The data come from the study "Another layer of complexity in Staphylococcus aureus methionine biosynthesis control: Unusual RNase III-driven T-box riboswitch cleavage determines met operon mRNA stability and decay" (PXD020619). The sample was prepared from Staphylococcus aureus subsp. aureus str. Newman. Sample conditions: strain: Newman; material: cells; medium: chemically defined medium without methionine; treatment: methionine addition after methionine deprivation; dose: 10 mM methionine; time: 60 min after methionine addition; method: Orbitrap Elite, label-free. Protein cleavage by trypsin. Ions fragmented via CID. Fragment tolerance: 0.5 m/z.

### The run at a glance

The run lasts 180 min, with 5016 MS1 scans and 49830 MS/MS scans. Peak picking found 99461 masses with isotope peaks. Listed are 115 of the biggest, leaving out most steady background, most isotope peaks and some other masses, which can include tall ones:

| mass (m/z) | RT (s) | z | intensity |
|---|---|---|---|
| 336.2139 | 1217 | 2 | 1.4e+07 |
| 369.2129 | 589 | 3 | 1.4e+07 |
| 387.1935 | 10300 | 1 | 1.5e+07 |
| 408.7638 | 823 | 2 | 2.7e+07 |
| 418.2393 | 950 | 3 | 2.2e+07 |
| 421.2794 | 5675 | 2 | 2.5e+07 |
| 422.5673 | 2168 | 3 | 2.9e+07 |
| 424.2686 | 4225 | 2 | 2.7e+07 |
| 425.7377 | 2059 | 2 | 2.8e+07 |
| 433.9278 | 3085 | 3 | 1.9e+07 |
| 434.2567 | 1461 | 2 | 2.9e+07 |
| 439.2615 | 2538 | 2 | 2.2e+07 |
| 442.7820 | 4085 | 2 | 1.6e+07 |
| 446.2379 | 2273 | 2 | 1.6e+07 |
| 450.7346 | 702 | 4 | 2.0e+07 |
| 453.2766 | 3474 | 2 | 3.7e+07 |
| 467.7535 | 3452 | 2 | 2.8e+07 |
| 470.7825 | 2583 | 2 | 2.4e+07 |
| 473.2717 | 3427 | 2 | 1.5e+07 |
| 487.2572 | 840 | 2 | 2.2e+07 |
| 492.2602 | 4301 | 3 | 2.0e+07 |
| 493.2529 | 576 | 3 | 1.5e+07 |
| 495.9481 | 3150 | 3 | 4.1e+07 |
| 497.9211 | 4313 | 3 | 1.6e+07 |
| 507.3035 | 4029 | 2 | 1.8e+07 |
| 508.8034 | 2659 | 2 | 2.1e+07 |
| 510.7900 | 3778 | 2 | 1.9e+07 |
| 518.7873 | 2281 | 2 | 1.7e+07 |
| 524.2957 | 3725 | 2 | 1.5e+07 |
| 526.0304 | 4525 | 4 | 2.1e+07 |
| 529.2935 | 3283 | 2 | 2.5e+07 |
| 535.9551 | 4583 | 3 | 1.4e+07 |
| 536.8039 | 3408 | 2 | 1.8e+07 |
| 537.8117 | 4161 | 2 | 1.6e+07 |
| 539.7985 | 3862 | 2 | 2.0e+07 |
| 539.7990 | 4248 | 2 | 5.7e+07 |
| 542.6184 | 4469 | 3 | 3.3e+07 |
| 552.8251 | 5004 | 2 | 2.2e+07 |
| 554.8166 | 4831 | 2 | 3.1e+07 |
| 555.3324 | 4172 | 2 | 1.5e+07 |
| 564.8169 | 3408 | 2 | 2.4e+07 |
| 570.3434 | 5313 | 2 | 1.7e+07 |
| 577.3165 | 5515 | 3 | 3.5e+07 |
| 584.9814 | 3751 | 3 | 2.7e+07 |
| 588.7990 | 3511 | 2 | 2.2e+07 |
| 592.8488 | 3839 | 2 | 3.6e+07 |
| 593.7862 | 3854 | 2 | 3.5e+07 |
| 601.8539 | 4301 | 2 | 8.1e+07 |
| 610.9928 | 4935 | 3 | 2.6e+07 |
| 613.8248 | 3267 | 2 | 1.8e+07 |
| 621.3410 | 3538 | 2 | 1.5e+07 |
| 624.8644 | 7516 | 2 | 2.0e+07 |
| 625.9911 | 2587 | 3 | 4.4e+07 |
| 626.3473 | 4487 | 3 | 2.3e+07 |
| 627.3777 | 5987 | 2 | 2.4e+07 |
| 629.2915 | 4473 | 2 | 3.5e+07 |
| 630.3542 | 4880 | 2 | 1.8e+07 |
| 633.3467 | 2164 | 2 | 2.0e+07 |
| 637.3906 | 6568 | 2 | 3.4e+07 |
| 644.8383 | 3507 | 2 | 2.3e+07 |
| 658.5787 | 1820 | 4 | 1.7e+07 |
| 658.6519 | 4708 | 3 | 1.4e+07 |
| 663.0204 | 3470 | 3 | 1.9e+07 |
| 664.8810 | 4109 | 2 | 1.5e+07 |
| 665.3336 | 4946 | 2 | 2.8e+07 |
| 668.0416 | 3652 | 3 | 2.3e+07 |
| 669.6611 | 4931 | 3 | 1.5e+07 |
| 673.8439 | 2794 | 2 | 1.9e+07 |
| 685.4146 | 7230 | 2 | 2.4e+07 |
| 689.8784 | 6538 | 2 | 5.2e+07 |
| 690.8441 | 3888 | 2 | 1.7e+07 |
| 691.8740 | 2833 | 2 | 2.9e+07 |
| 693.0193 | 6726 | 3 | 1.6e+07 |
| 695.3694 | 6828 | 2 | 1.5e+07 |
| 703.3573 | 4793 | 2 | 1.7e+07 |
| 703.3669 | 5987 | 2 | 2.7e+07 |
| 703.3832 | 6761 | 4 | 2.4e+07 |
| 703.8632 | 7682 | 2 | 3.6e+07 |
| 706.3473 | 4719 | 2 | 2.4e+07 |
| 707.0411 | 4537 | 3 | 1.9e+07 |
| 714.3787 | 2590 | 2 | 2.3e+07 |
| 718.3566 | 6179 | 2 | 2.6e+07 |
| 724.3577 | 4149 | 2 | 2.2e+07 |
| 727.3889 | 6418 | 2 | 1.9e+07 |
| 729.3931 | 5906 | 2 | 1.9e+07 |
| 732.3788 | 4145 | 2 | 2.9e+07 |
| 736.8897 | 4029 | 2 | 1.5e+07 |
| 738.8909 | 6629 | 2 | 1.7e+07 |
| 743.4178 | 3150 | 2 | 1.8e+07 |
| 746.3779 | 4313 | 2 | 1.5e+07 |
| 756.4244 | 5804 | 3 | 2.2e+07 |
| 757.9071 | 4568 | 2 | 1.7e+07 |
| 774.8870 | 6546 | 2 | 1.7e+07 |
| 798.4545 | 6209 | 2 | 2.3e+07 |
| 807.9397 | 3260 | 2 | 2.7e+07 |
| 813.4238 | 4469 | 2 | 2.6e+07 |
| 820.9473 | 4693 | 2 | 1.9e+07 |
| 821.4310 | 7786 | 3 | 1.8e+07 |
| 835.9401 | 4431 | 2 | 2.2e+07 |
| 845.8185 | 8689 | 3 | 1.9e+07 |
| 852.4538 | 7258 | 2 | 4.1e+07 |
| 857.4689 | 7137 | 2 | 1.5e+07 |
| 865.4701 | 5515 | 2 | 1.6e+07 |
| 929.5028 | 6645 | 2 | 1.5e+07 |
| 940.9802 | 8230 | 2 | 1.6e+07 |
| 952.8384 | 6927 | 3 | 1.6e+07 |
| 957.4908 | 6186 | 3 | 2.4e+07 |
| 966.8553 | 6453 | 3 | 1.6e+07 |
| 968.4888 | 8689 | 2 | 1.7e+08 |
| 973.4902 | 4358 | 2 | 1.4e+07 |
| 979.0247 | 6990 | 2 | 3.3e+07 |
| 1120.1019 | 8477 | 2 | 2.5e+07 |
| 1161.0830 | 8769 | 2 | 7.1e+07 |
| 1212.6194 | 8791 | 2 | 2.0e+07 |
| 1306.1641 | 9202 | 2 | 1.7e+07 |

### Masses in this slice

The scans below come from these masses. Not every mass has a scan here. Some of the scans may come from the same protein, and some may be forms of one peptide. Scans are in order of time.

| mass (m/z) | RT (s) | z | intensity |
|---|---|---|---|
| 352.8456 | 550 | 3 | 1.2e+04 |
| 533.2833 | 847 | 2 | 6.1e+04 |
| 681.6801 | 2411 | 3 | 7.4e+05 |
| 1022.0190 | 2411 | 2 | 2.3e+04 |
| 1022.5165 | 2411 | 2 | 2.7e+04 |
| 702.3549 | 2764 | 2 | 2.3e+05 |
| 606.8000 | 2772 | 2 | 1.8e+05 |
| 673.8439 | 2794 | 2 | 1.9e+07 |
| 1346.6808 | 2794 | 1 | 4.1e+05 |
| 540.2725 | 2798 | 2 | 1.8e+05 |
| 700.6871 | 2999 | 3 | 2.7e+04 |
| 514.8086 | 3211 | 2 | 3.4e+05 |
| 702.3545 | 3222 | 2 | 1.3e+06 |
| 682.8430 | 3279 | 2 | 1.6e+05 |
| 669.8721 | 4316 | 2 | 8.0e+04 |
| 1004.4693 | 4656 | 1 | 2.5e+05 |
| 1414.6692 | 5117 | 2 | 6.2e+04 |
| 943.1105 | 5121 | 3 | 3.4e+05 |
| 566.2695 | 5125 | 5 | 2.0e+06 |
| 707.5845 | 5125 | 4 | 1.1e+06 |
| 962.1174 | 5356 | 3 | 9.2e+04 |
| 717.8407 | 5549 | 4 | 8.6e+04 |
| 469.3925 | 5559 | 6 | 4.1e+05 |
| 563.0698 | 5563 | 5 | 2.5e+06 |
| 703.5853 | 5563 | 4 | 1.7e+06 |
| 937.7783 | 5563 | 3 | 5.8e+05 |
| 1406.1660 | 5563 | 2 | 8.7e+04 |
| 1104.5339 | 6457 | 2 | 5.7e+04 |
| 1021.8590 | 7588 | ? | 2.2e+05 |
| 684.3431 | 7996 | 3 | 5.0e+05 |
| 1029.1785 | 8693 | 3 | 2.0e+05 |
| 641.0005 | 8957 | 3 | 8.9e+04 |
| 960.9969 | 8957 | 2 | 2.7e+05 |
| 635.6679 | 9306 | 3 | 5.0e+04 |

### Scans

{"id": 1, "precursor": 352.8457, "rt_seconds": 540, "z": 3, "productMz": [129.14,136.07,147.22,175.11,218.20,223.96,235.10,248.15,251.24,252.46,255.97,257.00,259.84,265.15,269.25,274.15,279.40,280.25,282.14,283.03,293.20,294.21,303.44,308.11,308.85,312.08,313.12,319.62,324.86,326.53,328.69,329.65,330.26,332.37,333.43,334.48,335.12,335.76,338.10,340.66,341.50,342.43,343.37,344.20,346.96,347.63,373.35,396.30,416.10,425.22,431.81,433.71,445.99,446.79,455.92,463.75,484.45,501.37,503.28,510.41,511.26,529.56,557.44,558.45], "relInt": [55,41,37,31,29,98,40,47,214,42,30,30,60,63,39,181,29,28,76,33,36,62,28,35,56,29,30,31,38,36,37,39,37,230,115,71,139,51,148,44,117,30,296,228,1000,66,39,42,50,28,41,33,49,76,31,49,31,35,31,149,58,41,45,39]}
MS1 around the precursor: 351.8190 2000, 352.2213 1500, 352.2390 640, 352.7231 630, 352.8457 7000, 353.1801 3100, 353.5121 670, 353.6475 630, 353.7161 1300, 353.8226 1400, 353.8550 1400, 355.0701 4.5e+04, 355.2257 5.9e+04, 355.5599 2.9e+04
Suggested sequence: [Carbamidomethyl]-HHNTYVTK (confidence 70%) or H[Carbamidomethyl]HNTYVTK (confidence 15%) or something unlisted (confidence 15%)
These differ only in where the modification sits.
Protein: Superoxide dismutase [Mn/Fe] 1 (sodA, P0A0J1) (or a close relative)
Peak assignments, assuming the first:
136.07 imm(Y)
147.22 y1
223.96 b3++
274.15 b4++
332.37 b2
510.41 y4
511.26 y4 isotope

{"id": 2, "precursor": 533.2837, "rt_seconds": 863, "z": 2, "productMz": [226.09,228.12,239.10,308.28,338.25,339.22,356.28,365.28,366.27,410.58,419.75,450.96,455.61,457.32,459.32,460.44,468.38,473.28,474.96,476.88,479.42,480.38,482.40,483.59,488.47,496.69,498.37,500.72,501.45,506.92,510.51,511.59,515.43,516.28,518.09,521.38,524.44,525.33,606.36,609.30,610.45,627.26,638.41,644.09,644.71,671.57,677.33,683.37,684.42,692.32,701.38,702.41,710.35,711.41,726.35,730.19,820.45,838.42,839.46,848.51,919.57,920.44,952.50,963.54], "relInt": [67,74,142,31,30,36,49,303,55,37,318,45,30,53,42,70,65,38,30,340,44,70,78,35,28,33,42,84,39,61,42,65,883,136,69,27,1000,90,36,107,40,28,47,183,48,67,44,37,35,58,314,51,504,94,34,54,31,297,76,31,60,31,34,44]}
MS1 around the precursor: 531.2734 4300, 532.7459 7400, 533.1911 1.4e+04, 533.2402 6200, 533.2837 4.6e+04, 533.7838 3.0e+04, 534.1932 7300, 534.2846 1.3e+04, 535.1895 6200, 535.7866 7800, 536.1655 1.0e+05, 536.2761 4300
Suggested sequence: LNKTEDFAK (confidence 99%)
Protein: Cytidylate kinase (cmk, A6QH26)
Peak assignments:
228.12 b2
338.25 b3-H2O
339.22 b3-NH3
356.28 b3
365.28 y3
366.27 y3 isotope
419.75 y7++
457.32 b4
476.88 y8++
524.44 p-H2O++
609.30 y5
610.45 y5 isotope
683.37 b6-H2O
692.32 y6-H2O
701.38 b6
702.41 b6 isotope
710.35 y6
711.41 y6 isotope
838.42 y7
839.46 y7 isotope
848.51 b7
919.57 b8
920.44 b8 isotope
952.50 y8

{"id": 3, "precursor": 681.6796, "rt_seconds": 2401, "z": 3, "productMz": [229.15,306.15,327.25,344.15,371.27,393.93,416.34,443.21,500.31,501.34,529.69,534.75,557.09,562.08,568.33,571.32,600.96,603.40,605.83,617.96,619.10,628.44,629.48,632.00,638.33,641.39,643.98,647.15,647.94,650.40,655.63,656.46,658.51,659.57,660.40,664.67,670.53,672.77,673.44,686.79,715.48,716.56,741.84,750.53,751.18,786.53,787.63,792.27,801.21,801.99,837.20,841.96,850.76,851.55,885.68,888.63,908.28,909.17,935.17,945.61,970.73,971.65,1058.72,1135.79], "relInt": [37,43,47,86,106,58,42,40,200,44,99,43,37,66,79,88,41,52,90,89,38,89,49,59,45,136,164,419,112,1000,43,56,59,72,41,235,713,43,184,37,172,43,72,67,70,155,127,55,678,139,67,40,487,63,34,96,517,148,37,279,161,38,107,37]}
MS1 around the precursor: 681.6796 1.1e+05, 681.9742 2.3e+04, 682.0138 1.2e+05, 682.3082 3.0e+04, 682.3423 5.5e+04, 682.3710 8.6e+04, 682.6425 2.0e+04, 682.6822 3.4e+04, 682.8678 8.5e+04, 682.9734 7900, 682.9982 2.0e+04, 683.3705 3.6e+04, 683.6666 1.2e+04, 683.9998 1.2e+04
Suggested sequence: NNDVTQHVSYVASKEPVR (confidence 99%)
Protein: Cytidylate kinase (cmk, A6QH26)
Peak assignments:
229.15 b2
344.15 b3
371.27 y3
393.93 y7++
443.21 b4
500.31 y4
501.34 y4 isotope
568.33 y10++
605.83 y16+++
617.96 y11++
628.44 y5
643.98 y17+++
664.67 b12++
715.48 y6
716.56 y6 isotope
750.53 y13++
786.53 y7
801.21 y14++
850.76 y15++
908.28 y16++
935.17 b17++
1135.79 y10

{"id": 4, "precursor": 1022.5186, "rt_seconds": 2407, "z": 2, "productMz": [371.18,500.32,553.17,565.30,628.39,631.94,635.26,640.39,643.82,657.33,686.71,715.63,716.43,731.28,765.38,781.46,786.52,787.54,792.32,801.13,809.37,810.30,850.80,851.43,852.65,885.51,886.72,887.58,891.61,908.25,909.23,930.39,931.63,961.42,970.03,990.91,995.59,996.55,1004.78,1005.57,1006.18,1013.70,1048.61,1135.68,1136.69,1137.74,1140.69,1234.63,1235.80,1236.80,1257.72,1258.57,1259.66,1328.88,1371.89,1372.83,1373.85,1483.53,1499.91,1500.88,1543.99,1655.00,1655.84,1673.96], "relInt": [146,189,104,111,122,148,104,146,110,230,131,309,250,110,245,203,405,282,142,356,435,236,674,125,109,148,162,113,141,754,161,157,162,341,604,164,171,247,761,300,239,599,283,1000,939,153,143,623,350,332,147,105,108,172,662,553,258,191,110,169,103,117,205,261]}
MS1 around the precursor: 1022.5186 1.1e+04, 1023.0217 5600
Suggested sequence: NNDVTQHVSYVASKEPVR selected as M+1 (confidence 95%)
Protein: Cytidylate kinase (cmk, A6QH26)
Peak assignments:
371.18 y3
500.32 y4
628.39 y5
686.71 y12++
715.63 y6
781.46 a7
786.52 y7
792.32 b7-NH3
801.13 y14++
809.37 b7
810.30 b7 isotope
850.80 y15++
885.51 y8
891.61 b8-NH3
908.25 y16++ or b8
995.59 b9
1048.61 y9
1135.68 y10
1140.69 b10-H2O
1234.63 y11
1235.80 y11 isotope
1257.72 b11
1258.57 b11 isotope
1371.89 y12
1372.83 y12 isotope
1499.91 y13
1655.84 b15-NH3

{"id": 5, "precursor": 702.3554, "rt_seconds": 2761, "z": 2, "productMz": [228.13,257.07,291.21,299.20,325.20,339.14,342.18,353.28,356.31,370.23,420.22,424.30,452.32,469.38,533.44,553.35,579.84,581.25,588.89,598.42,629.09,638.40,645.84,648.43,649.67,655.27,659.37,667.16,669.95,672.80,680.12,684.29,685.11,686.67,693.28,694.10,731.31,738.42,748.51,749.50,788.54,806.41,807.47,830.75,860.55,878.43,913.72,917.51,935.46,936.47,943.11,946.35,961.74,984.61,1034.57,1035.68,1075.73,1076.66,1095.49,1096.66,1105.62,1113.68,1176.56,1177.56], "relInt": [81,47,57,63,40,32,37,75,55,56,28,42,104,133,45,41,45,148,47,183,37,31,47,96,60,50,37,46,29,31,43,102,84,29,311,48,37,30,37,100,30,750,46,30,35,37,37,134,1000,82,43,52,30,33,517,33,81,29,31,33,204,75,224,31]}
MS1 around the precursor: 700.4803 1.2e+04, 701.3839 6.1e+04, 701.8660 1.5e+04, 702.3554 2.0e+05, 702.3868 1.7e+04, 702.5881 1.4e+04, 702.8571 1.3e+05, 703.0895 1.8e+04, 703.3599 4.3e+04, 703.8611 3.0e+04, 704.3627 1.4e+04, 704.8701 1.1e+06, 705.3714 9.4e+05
Suggested sequence: unidentified

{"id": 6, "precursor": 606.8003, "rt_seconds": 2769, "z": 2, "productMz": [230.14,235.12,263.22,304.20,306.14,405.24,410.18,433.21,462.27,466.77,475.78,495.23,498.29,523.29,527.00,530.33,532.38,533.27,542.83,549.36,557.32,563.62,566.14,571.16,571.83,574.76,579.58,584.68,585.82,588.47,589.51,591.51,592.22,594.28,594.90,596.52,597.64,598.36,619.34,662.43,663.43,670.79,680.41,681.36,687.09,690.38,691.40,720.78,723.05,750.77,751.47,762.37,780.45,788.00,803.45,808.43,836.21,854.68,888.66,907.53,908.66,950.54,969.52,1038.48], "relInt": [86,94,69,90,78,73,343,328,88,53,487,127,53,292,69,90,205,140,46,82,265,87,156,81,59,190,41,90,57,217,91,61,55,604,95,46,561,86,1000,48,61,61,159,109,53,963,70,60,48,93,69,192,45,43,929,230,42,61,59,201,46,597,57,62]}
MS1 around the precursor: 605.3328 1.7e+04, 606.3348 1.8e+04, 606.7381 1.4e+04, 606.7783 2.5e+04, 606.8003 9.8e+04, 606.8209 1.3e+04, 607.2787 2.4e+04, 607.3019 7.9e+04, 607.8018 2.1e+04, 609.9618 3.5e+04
Suggested sequence: VYM[Oxidation]IASVEER (confidence 99%)
Protein: Cytidylate kinase (cmk, A6QH26)
Peak assignments:
235.12 a2
263.22 b2
304.20 y2
410.18 b3
433.21 y3
475.78 y8++
495.23 a4
523.29 b4
532.38 y4
557.32 y9++
594.28 b5
597.64 p-H2O++
619.34 y5
663.43 b6-H2O
681.36 b6
690.38 y6
691.40 y6 isotope
762.37 b7-H2O
780.45 b7
803.45 y7
950.54 y8
1038.48 b9

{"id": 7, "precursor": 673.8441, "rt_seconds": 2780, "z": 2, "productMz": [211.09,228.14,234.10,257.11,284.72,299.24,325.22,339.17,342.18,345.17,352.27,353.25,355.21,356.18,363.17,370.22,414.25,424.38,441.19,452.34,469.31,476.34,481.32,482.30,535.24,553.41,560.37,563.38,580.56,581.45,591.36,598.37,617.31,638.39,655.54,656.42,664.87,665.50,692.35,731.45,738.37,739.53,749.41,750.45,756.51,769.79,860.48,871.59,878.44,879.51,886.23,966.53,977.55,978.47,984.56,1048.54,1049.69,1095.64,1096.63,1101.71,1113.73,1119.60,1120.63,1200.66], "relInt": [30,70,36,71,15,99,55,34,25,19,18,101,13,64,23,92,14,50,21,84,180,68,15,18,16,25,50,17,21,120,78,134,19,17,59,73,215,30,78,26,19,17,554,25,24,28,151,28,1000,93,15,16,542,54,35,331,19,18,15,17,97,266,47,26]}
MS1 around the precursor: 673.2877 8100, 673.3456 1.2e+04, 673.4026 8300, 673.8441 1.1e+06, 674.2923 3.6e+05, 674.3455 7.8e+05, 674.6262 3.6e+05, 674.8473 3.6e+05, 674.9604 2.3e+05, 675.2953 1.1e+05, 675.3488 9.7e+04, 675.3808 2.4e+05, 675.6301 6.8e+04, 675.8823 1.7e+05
Suggested sequence: LNAAVEGTDLESK (confidence 99%)
Protein: Superoxide dismutase [Mn/Fe] 1 (sodA, P0A0J1)
Peak assignments:
211.09 b2-NH3
228.14 b2
234.10 y2
299.24 b3
342.18 a4
352.27 b4-H2O
353.25 b4-NH3
363.17 y3
370.22 b4
452.34 b5-NH3
469.31 b5
476.34 y4
560.37 y11++
581.45 b6-NH3
591.36 y5
598.37 b6
664.87 p-H2O++
692.35 y6
731.45 y7-H2O
749.41 y7
750.45 y7 isotope
756.51 b8
860.48 y8-H2O
871.59 b9
878.44 y8
879.51 y8 isotope
966.53 b10-H2O
977.55 y9
978.47 y9 isotope
984.56 b10
1048.54 y10
1049.69 y10 isotope
1113.73 b11
1119.60 y11
1120.63 y11 isotope
1200.66 b12

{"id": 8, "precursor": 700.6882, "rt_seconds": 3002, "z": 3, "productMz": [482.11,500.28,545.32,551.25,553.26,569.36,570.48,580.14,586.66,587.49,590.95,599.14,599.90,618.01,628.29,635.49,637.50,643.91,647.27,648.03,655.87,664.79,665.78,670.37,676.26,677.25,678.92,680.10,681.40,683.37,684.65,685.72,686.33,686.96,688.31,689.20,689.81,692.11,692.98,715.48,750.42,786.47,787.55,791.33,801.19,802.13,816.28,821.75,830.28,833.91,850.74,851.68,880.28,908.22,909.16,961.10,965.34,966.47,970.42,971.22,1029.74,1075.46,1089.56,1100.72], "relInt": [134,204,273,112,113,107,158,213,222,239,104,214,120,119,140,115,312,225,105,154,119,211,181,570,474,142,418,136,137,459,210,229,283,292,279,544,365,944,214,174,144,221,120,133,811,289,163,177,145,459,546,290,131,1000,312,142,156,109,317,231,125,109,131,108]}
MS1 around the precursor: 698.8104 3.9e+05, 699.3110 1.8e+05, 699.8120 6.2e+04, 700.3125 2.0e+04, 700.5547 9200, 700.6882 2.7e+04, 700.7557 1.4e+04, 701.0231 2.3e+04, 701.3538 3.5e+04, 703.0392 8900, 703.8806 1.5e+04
Suggested sequence: [Carbamidomethyl]-NNDVTQHVSYVASKEPVR (confidence 40%) or NND[Carbamidomethyl]VTQHVSYVASKEPVR (confidence 5%) or something unlisted (confidence 55%)
These differ only in where the modification sits.
Protein: Cytidylate kinase (cmk, A6QH26), if the peptide is right
Peak assignments, assuming the first:
500.28 y4 or b4
618.01 y11++
628.29 y5
686.33 y12++
715.48 y6
750.42 y13++
786.47 y7
787.55 y7 isotope
801.19 y14++ or b14++
850.74 y15++
908.22 y16++
965.34 b8 or y17++

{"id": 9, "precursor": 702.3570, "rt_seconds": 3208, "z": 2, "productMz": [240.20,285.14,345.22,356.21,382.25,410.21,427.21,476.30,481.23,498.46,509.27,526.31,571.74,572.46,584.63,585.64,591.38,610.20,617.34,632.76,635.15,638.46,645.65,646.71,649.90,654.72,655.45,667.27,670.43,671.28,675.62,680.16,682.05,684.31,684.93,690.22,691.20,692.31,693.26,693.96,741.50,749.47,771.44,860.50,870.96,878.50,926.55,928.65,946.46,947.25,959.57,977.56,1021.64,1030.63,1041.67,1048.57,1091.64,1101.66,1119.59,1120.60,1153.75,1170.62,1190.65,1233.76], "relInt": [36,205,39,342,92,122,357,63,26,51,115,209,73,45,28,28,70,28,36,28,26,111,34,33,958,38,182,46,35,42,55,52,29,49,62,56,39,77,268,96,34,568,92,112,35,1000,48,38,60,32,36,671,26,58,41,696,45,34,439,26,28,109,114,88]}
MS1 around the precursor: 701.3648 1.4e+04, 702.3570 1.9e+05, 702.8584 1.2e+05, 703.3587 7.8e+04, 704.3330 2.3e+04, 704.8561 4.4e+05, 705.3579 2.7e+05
Relative to scan 7, the neutral mass is about 57.03 Da heavier. Shared peaks include scan 7's y4, y5, y6, y7, y8, y9, y10 and y11. Shifted by that mass: scan 7's b2 to 285.14, b3 to 356.21, b4 to 427.21, b5 to 526.31, b6 to 655.45.
Suggested sequence: [Carbamidomethyl]-LNAAVEGTDLESK (confidence 75%) or something unlisted (confidence 25%)
Protein: Superoxide dismutase [Mn/Fe] 1 (sodA, P0A0J1), if the peptide is right
Peak assignments:
285.14 b2
345.22 y3-H2O
356.21 b3
410.21 b4-NH3
427.21 b4
476.30 y4
509.27 b5-NH3
526.31 b5
591.38 y5
617.34 y12++
638.46 b6-NH3
655.45 b6
692.31 y6
693.26 p-H2O++
749.47 y7
860.50 y8-H2O
878.50 y8
959.57 y9-H2O
977.56 y9
1030.63 y10-H2O
1041.67 b10
1048.57 y10
1101.66 y11-H2O
1119.59 y11
1120.60 y11 isotope
1170.62 b11
1233.76 y12

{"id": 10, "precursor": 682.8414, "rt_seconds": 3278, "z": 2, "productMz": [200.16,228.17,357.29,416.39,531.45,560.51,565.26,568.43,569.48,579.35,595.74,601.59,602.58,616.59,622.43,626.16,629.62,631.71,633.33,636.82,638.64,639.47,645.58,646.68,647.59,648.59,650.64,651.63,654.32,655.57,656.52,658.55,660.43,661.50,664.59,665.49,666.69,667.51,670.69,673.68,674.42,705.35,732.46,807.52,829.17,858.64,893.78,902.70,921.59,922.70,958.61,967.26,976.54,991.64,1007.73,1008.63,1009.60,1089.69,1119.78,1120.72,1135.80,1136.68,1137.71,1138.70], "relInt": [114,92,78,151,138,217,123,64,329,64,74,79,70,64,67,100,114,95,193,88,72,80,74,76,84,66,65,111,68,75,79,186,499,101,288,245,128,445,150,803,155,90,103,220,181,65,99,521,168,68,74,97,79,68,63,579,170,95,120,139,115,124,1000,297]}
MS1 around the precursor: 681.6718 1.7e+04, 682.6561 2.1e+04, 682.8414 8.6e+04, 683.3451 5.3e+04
Suggested sequence: [Carbamidomethyl]-GIESNFEDLKR (confidence 50%) or something unlisted (confidence 50%)
Protein: Cytidylate kinase (cmk, A6QH26), if the peptide is right
Peak assignments:
200.16 a2
228.17 b2
357.29 b3
416.39 y3
531.45 y4
560.51 y9-H2O++
569.48 y9++
626.16 y10++
660.43 y5
661.50 y5 isotope
673.68 p-H2O++
705.35 b6
807.52 y6
921.59 y7
922.70 y7 isotope
991.64 y8-NH3
1008.63 y8
1009.60 y8 isotope
1137.71 y9
1138.70 y9 isotope

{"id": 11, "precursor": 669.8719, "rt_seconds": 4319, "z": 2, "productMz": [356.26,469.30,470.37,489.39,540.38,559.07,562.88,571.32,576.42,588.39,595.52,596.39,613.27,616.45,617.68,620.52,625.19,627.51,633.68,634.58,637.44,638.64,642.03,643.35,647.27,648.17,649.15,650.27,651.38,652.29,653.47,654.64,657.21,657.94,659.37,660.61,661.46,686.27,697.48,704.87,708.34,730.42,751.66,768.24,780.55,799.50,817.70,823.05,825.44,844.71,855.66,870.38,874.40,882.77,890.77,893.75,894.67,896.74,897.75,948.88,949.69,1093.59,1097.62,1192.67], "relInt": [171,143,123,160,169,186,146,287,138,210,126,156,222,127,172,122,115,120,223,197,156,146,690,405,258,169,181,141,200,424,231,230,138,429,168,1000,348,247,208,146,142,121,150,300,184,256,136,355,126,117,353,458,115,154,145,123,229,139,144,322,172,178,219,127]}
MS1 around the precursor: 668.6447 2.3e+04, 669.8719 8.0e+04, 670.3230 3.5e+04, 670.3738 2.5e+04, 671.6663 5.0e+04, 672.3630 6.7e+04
Suggested sequence: [Carbamidomethyl]-AINIALDGPAAAGK (confidence 70%) or something unlisted (confidence 30%)
Protein: Cytidylate kinase (cmk, A6QH26), if the peptide is right
Peak assignments:
356.26 b3
469.30 b4
540.38 b5
571.32 y7
660.61 p-H2O++
686.27 y8
768.24 b7
799.50 y9
825.44 b8
870.38 y10
1097.62 y12
1192.67 b13

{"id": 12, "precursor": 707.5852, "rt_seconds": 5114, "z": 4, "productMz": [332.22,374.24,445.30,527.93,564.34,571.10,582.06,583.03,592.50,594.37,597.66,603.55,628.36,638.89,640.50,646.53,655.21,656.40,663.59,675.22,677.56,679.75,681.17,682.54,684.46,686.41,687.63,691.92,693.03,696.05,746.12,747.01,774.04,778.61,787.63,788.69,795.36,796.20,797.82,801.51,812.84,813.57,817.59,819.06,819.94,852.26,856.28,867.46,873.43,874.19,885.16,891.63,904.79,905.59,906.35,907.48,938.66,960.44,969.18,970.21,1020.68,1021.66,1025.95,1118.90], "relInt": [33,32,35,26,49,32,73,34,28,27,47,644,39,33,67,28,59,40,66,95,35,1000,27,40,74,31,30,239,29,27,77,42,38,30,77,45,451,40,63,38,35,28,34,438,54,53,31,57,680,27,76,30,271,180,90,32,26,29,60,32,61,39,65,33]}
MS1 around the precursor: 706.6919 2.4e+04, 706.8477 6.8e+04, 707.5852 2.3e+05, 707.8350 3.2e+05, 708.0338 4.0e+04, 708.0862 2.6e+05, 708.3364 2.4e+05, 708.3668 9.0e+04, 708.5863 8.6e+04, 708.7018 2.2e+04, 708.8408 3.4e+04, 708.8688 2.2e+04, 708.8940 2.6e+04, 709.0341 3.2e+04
Suggested sequence: LPYAFDALEPHFDKETM[Oxidation]EIHHDR (confidence 99%)
Protein: Superoxide dismutase [Mn/Fe] 1 (sodA, P0A0J1)
Peak assignments:
374.24 b3
445.30 b4
603.55 y14+++
795.36 y19+++
819.06 y20+++
873.43 y21+++ or b8-H2O
904.79 y14++

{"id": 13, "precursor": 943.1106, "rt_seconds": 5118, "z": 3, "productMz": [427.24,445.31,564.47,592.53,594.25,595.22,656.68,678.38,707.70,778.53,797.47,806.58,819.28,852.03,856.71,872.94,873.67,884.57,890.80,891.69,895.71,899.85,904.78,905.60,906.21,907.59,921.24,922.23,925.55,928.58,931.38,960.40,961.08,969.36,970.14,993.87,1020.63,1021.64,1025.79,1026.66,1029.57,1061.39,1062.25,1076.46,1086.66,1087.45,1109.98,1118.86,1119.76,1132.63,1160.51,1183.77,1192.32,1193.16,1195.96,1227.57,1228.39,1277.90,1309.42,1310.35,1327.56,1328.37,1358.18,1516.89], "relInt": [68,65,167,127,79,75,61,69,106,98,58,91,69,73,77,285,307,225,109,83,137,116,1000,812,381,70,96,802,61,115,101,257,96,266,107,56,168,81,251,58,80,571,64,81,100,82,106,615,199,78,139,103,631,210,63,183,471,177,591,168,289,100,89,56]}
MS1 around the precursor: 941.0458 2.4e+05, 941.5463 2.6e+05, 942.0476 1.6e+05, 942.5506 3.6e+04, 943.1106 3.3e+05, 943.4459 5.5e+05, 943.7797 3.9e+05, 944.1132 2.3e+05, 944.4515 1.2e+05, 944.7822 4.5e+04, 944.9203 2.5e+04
Suggested sequence: LPYAFDALEPHFDKETM[Oxidation]EIHHDR (confidence 99%)
Protein: Superoxide dismutase [Mn/Fe] 1 (sodA, P0A0J1)
Peak assignments:
445.31 b4
592.53 y9++ or b5
778.53 b7 or y12-H2O++
806.58 y6
904.78 y14++
969.36 y15++
1020.63 b9
1021.64 b9 isotope
1025.79 y16++
1061.39 y17++
1076.46 b18++
1118.86 y18++
1132.63 b19++
1192.32 y19++
1227.57 y20++
1309.42 y21++
1327.56 b22++
1516.89 b13

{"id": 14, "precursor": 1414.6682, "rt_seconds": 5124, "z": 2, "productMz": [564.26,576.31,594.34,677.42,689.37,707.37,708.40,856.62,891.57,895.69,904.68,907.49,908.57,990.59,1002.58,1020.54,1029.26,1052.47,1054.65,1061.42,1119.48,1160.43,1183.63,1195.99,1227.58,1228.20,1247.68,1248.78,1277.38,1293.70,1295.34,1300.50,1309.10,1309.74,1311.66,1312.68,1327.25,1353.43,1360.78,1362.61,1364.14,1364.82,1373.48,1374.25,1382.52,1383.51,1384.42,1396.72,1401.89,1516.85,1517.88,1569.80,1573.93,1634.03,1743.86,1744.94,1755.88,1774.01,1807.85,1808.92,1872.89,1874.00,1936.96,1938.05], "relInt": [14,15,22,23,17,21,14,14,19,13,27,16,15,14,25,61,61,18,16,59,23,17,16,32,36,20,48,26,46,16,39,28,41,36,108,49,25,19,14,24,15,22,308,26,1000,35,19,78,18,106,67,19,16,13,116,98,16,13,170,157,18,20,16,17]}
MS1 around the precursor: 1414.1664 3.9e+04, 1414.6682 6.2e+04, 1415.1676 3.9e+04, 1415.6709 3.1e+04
Suggested sequence: LPYAFDALEPHFDKETM[Oxidation]EIHHDR selected as M+1 (confidence 98%)
Protein: Superoxide dismutase [Mn/Fe] 1 (sodA, P0A0J1)
Peak assignments:
677.42 y5
707.37 b6
904.68 y14++
1002.58 b9-H2O
1020.54 b9
1227.58 y20++
1309.10 y21++
1311.66 y10
1312.68 y10 isotope
1327.25 b22++
1516.85 b13
1517.88 b13 isotope
1807.85 y14
1808.92 y14 isotope

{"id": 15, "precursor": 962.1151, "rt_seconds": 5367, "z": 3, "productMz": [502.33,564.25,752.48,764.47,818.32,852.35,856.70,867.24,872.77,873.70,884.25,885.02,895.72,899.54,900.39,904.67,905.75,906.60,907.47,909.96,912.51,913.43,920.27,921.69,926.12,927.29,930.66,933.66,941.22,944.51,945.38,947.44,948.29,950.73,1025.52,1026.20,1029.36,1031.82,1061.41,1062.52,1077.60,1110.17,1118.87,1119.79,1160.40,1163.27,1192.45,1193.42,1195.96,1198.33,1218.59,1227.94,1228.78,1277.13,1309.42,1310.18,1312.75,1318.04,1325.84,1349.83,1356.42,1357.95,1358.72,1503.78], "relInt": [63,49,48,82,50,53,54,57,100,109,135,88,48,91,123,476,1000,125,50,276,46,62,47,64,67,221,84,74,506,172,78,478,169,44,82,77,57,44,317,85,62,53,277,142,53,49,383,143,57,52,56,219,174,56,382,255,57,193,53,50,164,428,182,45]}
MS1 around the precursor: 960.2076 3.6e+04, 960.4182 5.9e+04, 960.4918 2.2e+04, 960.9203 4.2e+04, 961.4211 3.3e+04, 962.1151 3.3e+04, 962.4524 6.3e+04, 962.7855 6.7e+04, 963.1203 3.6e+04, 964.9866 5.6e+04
Suggested sequence: [Carbamidomethyl]-LPYAFDALEPHFDKETM[Oxidation]EIHHDR (confidence 30%) or something unlisted (confidence 70%)
Protein: Superoxide dismutase [Mn/Fe] 1 (sodA, P0A0J1), if the peptide is right
Peak assignments:
502.33 b4
564.25 y4
764.47 b6
904.67 y14++
905.75 y22+++
1025.52 y16++
1061.41 y17++
1077.60 b9
1118.87 y18++
1192.45 y19++
1218.59 y20-H2O++
1227.94 y20++
1309.42 y21++
1357.95 y22++

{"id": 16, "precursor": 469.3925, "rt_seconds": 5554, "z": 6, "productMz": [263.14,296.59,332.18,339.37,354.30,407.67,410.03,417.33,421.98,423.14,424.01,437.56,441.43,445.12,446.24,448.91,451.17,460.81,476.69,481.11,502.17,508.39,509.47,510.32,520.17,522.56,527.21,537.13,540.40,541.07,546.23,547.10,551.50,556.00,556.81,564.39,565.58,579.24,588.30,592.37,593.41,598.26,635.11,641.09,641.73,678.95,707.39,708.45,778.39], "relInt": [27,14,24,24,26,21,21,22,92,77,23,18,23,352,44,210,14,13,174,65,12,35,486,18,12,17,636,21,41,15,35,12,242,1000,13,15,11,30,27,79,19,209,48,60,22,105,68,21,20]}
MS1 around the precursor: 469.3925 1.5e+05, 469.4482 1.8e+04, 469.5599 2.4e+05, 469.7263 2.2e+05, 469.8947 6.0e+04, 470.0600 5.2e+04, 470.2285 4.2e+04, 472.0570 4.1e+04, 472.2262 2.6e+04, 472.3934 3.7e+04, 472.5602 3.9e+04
Suggested sequence: LPYAFDALEPHFDKETMEIHHDR (confidence 90%)
Protein: Superoxide dismutase [Mn/Fe] 1 (sodA, P0A0J1)
Peak assignments:
445.12 b4
446.24 b4 isotope
592.37 b5
593.41 b5 isotope
598.26 y14+++
678.95 y16+++
707.39 b6
708.45 b6 isotope
778.39 b7

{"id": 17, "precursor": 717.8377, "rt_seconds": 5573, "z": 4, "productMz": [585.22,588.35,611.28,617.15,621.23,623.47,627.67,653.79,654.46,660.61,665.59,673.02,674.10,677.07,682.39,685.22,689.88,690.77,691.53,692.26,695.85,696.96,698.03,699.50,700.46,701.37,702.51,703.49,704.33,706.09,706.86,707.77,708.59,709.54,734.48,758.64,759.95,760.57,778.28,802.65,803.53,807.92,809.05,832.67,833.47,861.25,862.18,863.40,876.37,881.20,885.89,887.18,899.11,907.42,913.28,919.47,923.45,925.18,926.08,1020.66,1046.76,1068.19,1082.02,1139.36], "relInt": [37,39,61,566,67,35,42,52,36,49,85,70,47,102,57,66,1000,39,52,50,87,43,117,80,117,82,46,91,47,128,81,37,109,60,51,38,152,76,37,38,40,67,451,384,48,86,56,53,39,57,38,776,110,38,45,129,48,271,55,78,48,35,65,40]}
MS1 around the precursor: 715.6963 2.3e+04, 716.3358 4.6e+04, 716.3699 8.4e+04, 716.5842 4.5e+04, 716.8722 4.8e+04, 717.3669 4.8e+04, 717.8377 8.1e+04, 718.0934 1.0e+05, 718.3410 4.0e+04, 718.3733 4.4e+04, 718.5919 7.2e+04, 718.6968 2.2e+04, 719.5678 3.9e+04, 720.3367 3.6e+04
Suggested sequence: LPYAFDALEPHFDKETMEIHH[Carbamidomethyl]DR (confidence 30%) or LPYAFDALEPHFDKETMEIH[Carbamidomethyl]HDR (confidence 30%) or LPYAFDALEPHFDKETMEIHHD[Carbamidomethyl]R (confidence 5%) or something unlisted (confidence 35%)
These differ only in where the modification sits.
Protein: Superoxide dismutase [Mn/Fe] 1 (sodA, P0A0J1), if the peptide is right
Peak assignments, assuming the first:
617.15 y14+++
621.23 y4
677.07 y10++
759.95 y18+++
778.28 b7
809.05 y19+++
832.67 y20+++
887.18 b15++ or y21+++
925.18 y14++

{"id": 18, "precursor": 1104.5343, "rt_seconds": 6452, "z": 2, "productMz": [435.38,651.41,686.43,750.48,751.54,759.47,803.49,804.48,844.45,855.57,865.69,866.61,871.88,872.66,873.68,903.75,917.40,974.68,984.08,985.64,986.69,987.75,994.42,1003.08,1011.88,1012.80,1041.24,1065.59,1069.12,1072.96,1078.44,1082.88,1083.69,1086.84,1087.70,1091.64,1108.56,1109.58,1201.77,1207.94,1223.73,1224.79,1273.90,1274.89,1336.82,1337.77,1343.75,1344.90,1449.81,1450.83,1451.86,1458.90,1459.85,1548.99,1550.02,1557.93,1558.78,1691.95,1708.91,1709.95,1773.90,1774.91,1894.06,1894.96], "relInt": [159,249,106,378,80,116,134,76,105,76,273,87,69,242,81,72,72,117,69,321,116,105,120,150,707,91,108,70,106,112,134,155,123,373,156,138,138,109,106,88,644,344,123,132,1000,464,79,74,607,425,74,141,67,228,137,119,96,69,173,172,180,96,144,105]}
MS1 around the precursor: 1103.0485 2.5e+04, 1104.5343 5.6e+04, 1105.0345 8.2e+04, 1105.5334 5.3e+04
Suggested sequence: ADKGQC[Carbamidomethyl]VILDNEDVTDFLR (confidence 99%)
Protein: Cytidylate kinase (cmk, A6QH26)
Peak assignments:
435.38 y3
651.41 y5
750.48 y6
751.54 y6 isotope
759.47 b7
844.45 a8
855.57 b8-NH3
865.69 y7
866.61 y7 isotope
872.66 b8
873.68 b8 isotope
985.64 b9
986.69 b9 isotope
994.42 y8
1011.88 y17++
1069.12 y18++
1091.64 y9-NH3
1108.56 y9
1109.58 y9 isotope
1223.73 y10
1224.79 y10 isotope
1336.82 y11
1337.77 y11 isotope
1343.75 b12
1344.90 b12 isotope
1449.81 y12
1450.83 y12 isotope
1458.90 b13
1459.85 b13 isotope
1548.99 y13
1550.02 y13 isotope
1557.93 b14
1558.78 b14 isotope
1691.95 y14-NH3
1708.91 y14
1709.95 y14 isotope
1773.90 b16
1774.91 b16 isotope
1894.06 y16
1894.96 y16 isotope

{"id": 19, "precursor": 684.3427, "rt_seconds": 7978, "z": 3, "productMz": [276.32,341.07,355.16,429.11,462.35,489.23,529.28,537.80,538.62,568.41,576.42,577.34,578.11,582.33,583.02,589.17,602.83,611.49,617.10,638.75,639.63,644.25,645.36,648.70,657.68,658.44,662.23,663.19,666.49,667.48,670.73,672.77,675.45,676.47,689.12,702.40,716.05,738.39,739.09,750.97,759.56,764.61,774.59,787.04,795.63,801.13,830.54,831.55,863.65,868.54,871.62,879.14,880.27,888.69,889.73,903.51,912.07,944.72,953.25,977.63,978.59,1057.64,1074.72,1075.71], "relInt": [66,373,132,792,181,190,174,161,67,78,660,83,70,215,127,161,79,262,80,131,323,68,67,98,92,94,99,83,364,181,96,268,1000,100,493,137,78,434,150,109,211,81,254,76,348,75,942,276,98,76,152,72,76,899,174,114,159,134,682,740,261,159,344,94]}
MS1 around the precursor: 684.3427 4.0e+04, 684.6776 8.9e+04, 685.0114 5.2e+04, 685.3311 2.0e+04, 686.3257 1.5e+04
Suggested sequence: RPDYINAFWNVVNWEK (confidence 99%)
Protein: a variant or close relative of Superoxide dismutase [Mn/Fe] 1 (sodA, P0A0J1)
Peak assignments:
276.32 y2
462.35 y3
489.23 b8++
537.80 y8++
576.42 y4
577.34 y4 isotope
582.33 b9++
611.49 y9++
639.63 b10++
658.44 y5-NH3
675.45 y5
676.47 y5 isotope
689.12 b11++
738.39 b12++
759.56 b6
774.59 y6
795.63 b13++
830.54 b7
831.55 b7 isotope
888.69 b14++ or y7
953.25 b15++
977.63 b8
978.59 b8 isotope
1057.64 y8-NH3
1074.72 y8
1075.71 y8 isotope

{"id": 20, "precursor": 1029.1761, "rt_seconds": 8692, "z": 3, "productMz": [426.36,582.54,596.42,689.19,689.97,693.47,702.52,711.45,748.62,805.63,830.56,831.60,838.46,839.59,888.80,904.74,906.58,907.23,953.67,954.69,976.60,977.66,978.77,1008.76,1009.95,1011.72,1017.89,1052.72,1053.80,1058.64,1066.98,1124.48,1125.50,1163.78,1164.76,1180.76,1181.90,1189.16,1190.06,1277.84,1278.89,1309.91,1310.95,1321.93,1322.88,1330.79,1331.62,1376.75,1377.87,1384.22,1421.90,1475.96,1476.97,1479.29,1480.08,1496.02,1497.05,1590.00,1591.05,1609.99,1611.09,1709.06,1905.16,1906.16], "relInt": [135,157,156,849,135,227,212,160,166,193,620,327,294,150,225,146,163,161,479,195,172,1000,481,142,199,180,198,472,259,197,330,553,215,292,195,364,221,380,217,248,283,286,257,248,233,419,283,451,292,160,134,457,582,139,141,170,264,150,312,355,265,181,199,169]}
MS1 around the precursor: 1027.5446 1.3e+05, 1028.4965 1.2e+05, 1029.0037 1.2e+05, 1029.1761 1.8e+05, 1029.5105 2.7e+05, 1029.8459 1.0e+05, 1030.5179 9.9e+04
Suggested sequence: RPDYINAFWNVVNWEKVN[Deamidated]ELYNATK selected as M+1 (confidence 85%) or something unlisted (confidence 15%)
Protein: a variant or close relative of Superoxide dismutase [Mn/Fe] 1 (sodA, P0A0J1)
Peak assignments:
582.54 b9++
596.42 y5
689.19 b11++
748.62 y12++
805.63 y13++
830.56 b7
831.60 b7 isotope
838.46 y7
839.59 y7 isotope
888.80 b14++
904.74 y15++
906.58 y22+++
953.67 y8
954.69 y8 isotope
977.66 b8
978.77 b8 isotope
1052.72 y9
1053.80 y9 isotope
1066.98 b17++
1124.48 b18++
1163.78 b9 or y19++
1180.76 y10
1181.90 y10 isotope
1309.91 y11
1310.95 y11 isotope
1376.75 b11
1377.87 b11 isotope
1475.96 b12
1496.02 y12
1590.00 b13
1609.99 y13
1611.09 y13 isotope
1709.06 y14
1905.16 b15 or y16-NH3

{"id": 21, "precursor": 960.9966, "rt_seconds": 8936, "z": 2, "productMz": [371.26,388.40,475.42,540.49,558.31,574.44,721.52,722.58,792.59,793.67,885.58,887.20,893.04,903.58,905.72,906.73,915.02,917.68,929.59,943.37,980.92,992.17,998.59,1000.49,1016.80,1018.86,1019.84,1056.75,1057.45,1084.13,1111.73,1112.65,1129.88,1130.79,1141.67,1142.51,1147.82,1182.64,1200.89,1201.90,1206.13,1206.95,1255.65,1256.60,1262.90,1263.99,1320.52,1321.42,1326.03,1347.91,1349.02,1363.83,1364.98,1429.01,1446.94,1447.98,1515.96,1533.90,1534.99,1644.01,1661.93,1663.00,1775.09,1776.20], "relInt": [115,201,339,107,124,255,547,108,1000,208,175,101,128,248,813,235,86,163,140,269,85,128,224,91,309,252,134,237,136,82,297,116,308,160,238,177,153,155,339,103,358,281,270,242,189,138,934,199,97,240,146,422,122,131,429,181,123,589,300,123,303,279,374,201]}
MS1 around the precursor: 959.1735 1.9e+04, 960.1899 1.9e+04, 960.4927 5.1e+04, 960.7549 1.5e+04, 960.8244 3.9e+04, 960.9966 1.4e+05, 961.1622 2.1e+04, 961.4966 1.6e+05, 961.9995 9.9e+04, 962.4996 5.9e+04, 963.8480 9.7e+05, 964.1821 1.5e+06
Suggested sequence: SIEEVTDEILAM[Oxidation]VSQIK (confidence 99%)
Protein: Cytidylate kinase (cmk, A6QH26)
Peak assignments:
388.40 y3
475.42 y4
540.49 b5-H2O
558.31 b5
574.44 y5
721.52 y6
722.58 y6 isotope
792.59 y7
793.67 y7 isotope
885.58 b8-H2O
903.58 b8
905.72 y8
906.73 y8 isotope
917.68 y16++
998.59 b9-H2O
1016.80 b9
1018.86 y9
1019.84 y9 isotope
1111.73 b10-H2O
1112.65 b10-H2O isotope
1129.88 b10
1130.79 b10 isotope
1147.82 y10
1182.64 b11-H2O
1200.89 b11
1201.90 b11 isotope
1262.90 y11
1263.99 y11 isotope
1347.91 b12
1349.02 b12 isotope
1363.83 y12
1364.98 y12 isotope
1429.01 b13-H2O
1446.94 b13
1447.98 b13 isotope
1515.96 b14-H2O
1533.90 b14
1534.99 b14 isotope
1644.01 b15-H2O
1661.93 b15
1663.00 b15 isotope
1775.09 b16
1776.20 b16 isotope

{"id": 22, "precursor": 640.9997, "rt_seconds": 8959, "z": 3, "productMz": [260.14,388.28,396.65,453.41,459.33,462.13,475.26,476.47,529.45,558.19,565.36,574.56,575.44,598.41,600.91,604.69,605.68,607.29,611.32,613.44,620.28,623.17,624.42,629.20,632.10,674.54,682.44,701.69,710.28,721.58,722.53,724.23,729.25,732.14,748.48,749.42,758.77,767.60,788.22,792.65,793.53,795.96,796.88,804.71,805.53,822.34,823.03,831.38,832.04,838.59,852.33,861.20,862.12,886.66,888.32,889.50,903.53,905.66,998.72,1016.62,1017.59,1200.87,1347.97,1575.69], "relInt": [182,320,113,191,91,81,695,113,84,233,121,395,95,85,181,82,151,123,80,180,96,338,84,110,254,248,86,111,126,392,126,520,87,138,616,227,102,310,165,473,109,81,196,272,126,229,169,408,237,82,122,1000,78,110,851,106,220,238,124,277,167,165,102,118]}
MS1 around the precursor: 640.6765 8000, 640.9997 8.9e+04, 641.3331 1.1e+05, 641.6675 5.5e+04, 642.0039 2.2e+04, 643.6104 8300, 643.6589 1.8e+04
Same neutral mass as scan 21, at another charge and at about the same time. Recurring here: that scan's b8, b9, b11, y3, y4, y6, y7 and y8.
Suggested sequence: SIEEVTDEILAM[Oxidation]VSQIK (confidence 99%)
Protein: Cytidylate kinase (cmk, A6QH26)
Peak assignments:
260.14 y2
388.28 y3
453.41 y8++
459.33 b4
475.26 y4
565.36 b10++ or y10-H2O++
574.56 y5 or y10++
600.91 b11++
623.17 y11-H2O++
632.10 y11++
674.54 b12++
682.44 y12++
721.58 y6
722.53 y6 isotope
724.23 b13++
732.14 y13++
758.77 b14-H2O++
767.60 b14++
792.65 y7
793.53 y7 isotope
796.88 y14++
831.38 b15++
861.20 y15++
888.32 b16++
903.53 b8
905.66 y8
1016.62 b9
1017.59 b9 isotope
1200.87 b11

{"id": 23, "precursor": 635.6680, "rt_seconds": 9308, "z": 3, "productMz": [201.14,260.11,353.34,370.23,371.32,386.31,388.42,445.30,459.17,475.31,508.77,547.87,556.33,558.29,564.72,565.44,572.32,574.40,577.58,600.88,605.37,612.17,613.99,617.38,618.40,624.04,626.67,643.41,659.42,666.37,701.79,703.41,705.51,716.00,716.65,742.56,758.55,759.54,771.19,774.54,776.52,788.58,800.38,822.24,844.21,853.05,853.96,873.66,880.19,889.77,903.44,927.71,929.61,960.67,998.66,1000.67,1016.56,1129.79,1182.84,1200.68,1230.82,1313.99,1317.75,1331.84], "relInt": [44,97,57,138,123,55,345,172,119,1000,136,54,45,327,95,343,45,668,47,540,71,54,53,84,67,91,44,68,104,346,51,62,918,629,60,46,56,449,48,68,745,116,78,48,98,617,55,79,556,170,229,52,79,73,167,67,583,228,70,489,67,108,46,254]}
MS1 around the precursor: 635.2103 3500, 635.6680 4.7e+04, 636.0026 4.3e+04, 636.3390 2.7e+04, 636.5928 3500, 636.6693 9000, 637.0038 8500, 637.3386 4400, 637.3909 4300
Relative to scan 22, this peptide measures about 16.00 Da lighter. The peaks in common include scan 22's b4, b8, b9, b11, b11++, y2, y3 and y4. Shifted by that mass, divided by the ion's charge: scan 22's b12++ to 666.37, b13++ to 716.00, b14++ to 759.54, b16++ to 880.19, y6 to 705.51.
Suggested sequence: SIEEVTDEILAMVSQIK (confidence 99%)
Protein: Cytidylate kinase (cmk, A6QH26)
Peak assignments:
201.14 b2
260.11 y2
353.34 y6++
370.23 y3-H2O
388.42 y3
445.30 y8++
459.17 b4
475.31 y4
508.77 b9++
558.29 b5
565.44 b10++
574.40 y5
600.88 b11++
624.04 y11++
659.42 b6
666.37 b12++
705.51 y6
716.00 b13++
758.55 y7-H2O
759.54 b14++
774.54 b7
776.52 y7
788.58 y14++
844.21 y15-H2O++
853.05 y15++
880.19 b16++
889.77 y8
903.44 b8
998.66 b9-H2O
1016.56 b9
1129.79 b10
1200.68 b11
1331.84 b12

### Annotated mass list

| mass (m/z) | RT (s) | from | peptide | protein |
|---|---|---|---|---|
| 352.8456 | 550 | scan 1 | [Carbamidomethyl]-HHNTYVTK (site uncertain) | sodA (or a close relative) |
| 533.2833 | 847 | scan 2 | LNKTEDFAK | cmk |
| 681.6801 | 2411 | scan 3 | NNDVTQHVSYVASKEPVR | cmk |
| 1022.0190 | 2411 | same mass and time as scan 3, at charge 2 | NNDVTQHVSYVASKEPVR | cmk |
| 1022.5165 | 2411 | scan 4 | NNDVTQHVSYVASKEPVR selected as M+1 | cmk |
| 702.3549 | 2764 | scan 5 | unknown | - |
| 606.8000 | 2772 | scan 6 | VYM[Oxidation]IASVEER | cmk |
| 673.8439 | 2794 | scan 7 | LNAAVEGTDLESK | sodA |
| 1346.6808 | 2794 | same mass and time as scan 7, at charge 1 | LNAAVEGTDLESK | sodA |
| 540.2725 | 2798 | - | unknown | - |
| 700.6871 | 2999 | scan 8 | [Carbamidomethyl]-NNDVTQHVSYVASKEPVR (only a guess) | cmk, if the peptide is right |
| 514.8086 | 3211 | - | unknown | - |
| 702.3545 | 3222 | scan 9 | [Carbamidomethyl]-LNAAVEGTDLESK (uncertain) | sodA, if the peptide is right |
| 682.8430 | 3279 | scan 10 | [Carbamidomethyl]-GIESNFEDLKR (uncertain) | cmk, if the peptide is right |
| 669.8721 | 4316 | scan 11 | [Carbamidomethyl]-AINIALDGPAAAGK (uncertain) | cmk, if the peptide is right |
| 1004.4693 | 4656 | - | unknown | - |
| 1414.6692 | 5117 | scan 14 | LPYAFDALEPHFDKETM[Oxidation]EIHHDR selected as M+1 | sodA |
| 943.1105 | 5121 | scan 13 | LPYAFDALEPHFDKETM[Oxidation]EIHHDR | sodA |
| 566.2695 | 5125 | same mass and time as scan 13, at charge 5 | LPYAFDALEPHFDKETM[Oxidation]EIHHDR | sodA |
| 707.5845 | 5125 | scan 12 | LPYAFDALEPHFDKETM[Oxidation]EIHHDR | sodA |
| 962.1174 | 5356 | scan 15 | [Carbamidomethyl]-LPYAFDALEPHFDKETM[Oxidation]EIHHDR (only a guess) | sodA, if the peptide is right |
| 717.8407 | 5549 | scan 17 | LPYAFDALEPHFDKETMEIHH[Carbamidomethyl]DR (only a guess) | sodA, if the peptide is right |
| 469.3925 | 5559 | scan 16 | LPYAFDALEPHFDKETMEIHHDR | sodA |
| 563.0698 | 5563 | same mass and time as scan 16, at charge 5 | LPYAFDALEPHFDKETMEIHHDR | sodA |
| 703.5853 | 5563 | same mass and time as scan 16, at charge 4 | LPYAFDALEPHFDKETMEIHHDR | sodA |
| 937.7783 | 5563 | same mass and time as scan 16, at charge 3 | LPYAFDALEPHFDKETMEIHHDR | sodA |
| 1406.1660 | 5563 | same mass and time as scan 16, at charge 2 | LPYAFDALEPHFDKETMEIHHDR | sodA |
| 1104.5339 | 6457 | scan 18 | ADKGQC[Carbamidomethyl]VILDNEDVTDFLR | cmk |
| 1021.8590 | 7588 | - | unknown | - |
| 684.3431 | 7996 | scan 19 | RPDYINAFWNVVNWEK | a variant or close relative of sodA |
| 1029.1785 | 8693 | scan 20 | RPDYINAFWNVVNWEKVN[Deamidated]ELYNATK selected as M+1 | a variant or close relative of sodA |
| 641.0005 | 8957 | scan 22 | SIEEVTDEILAM[Oxidation]VSQIK | cmk |
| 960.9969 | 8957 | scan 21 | SIEEVTDEILAM[Oxidation]VSQIK | cmk |
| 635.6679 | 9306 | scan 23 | SIEEVTDEILAMVSQIK | cmk |

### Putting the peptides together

- Scans 1, 7, 12, 13, 14, 16, 19 and 20: 5 peptides of Superoxide dismutase [Mn/Fe] 1 (sodA, P0A0J1) or of its close relatives. Scans 9, 15 and 17 may belong here too.
- Scans 2, 3, 4, 6, 18, 21, 22 and 23: 5 peptides of Cytidylate kinase (cmk, A6QH26). These scans cover residues 48-56, 69-105, 140-149 and 203-219 of its 219 residues. Scans 8, 10 and 11 may belong here too.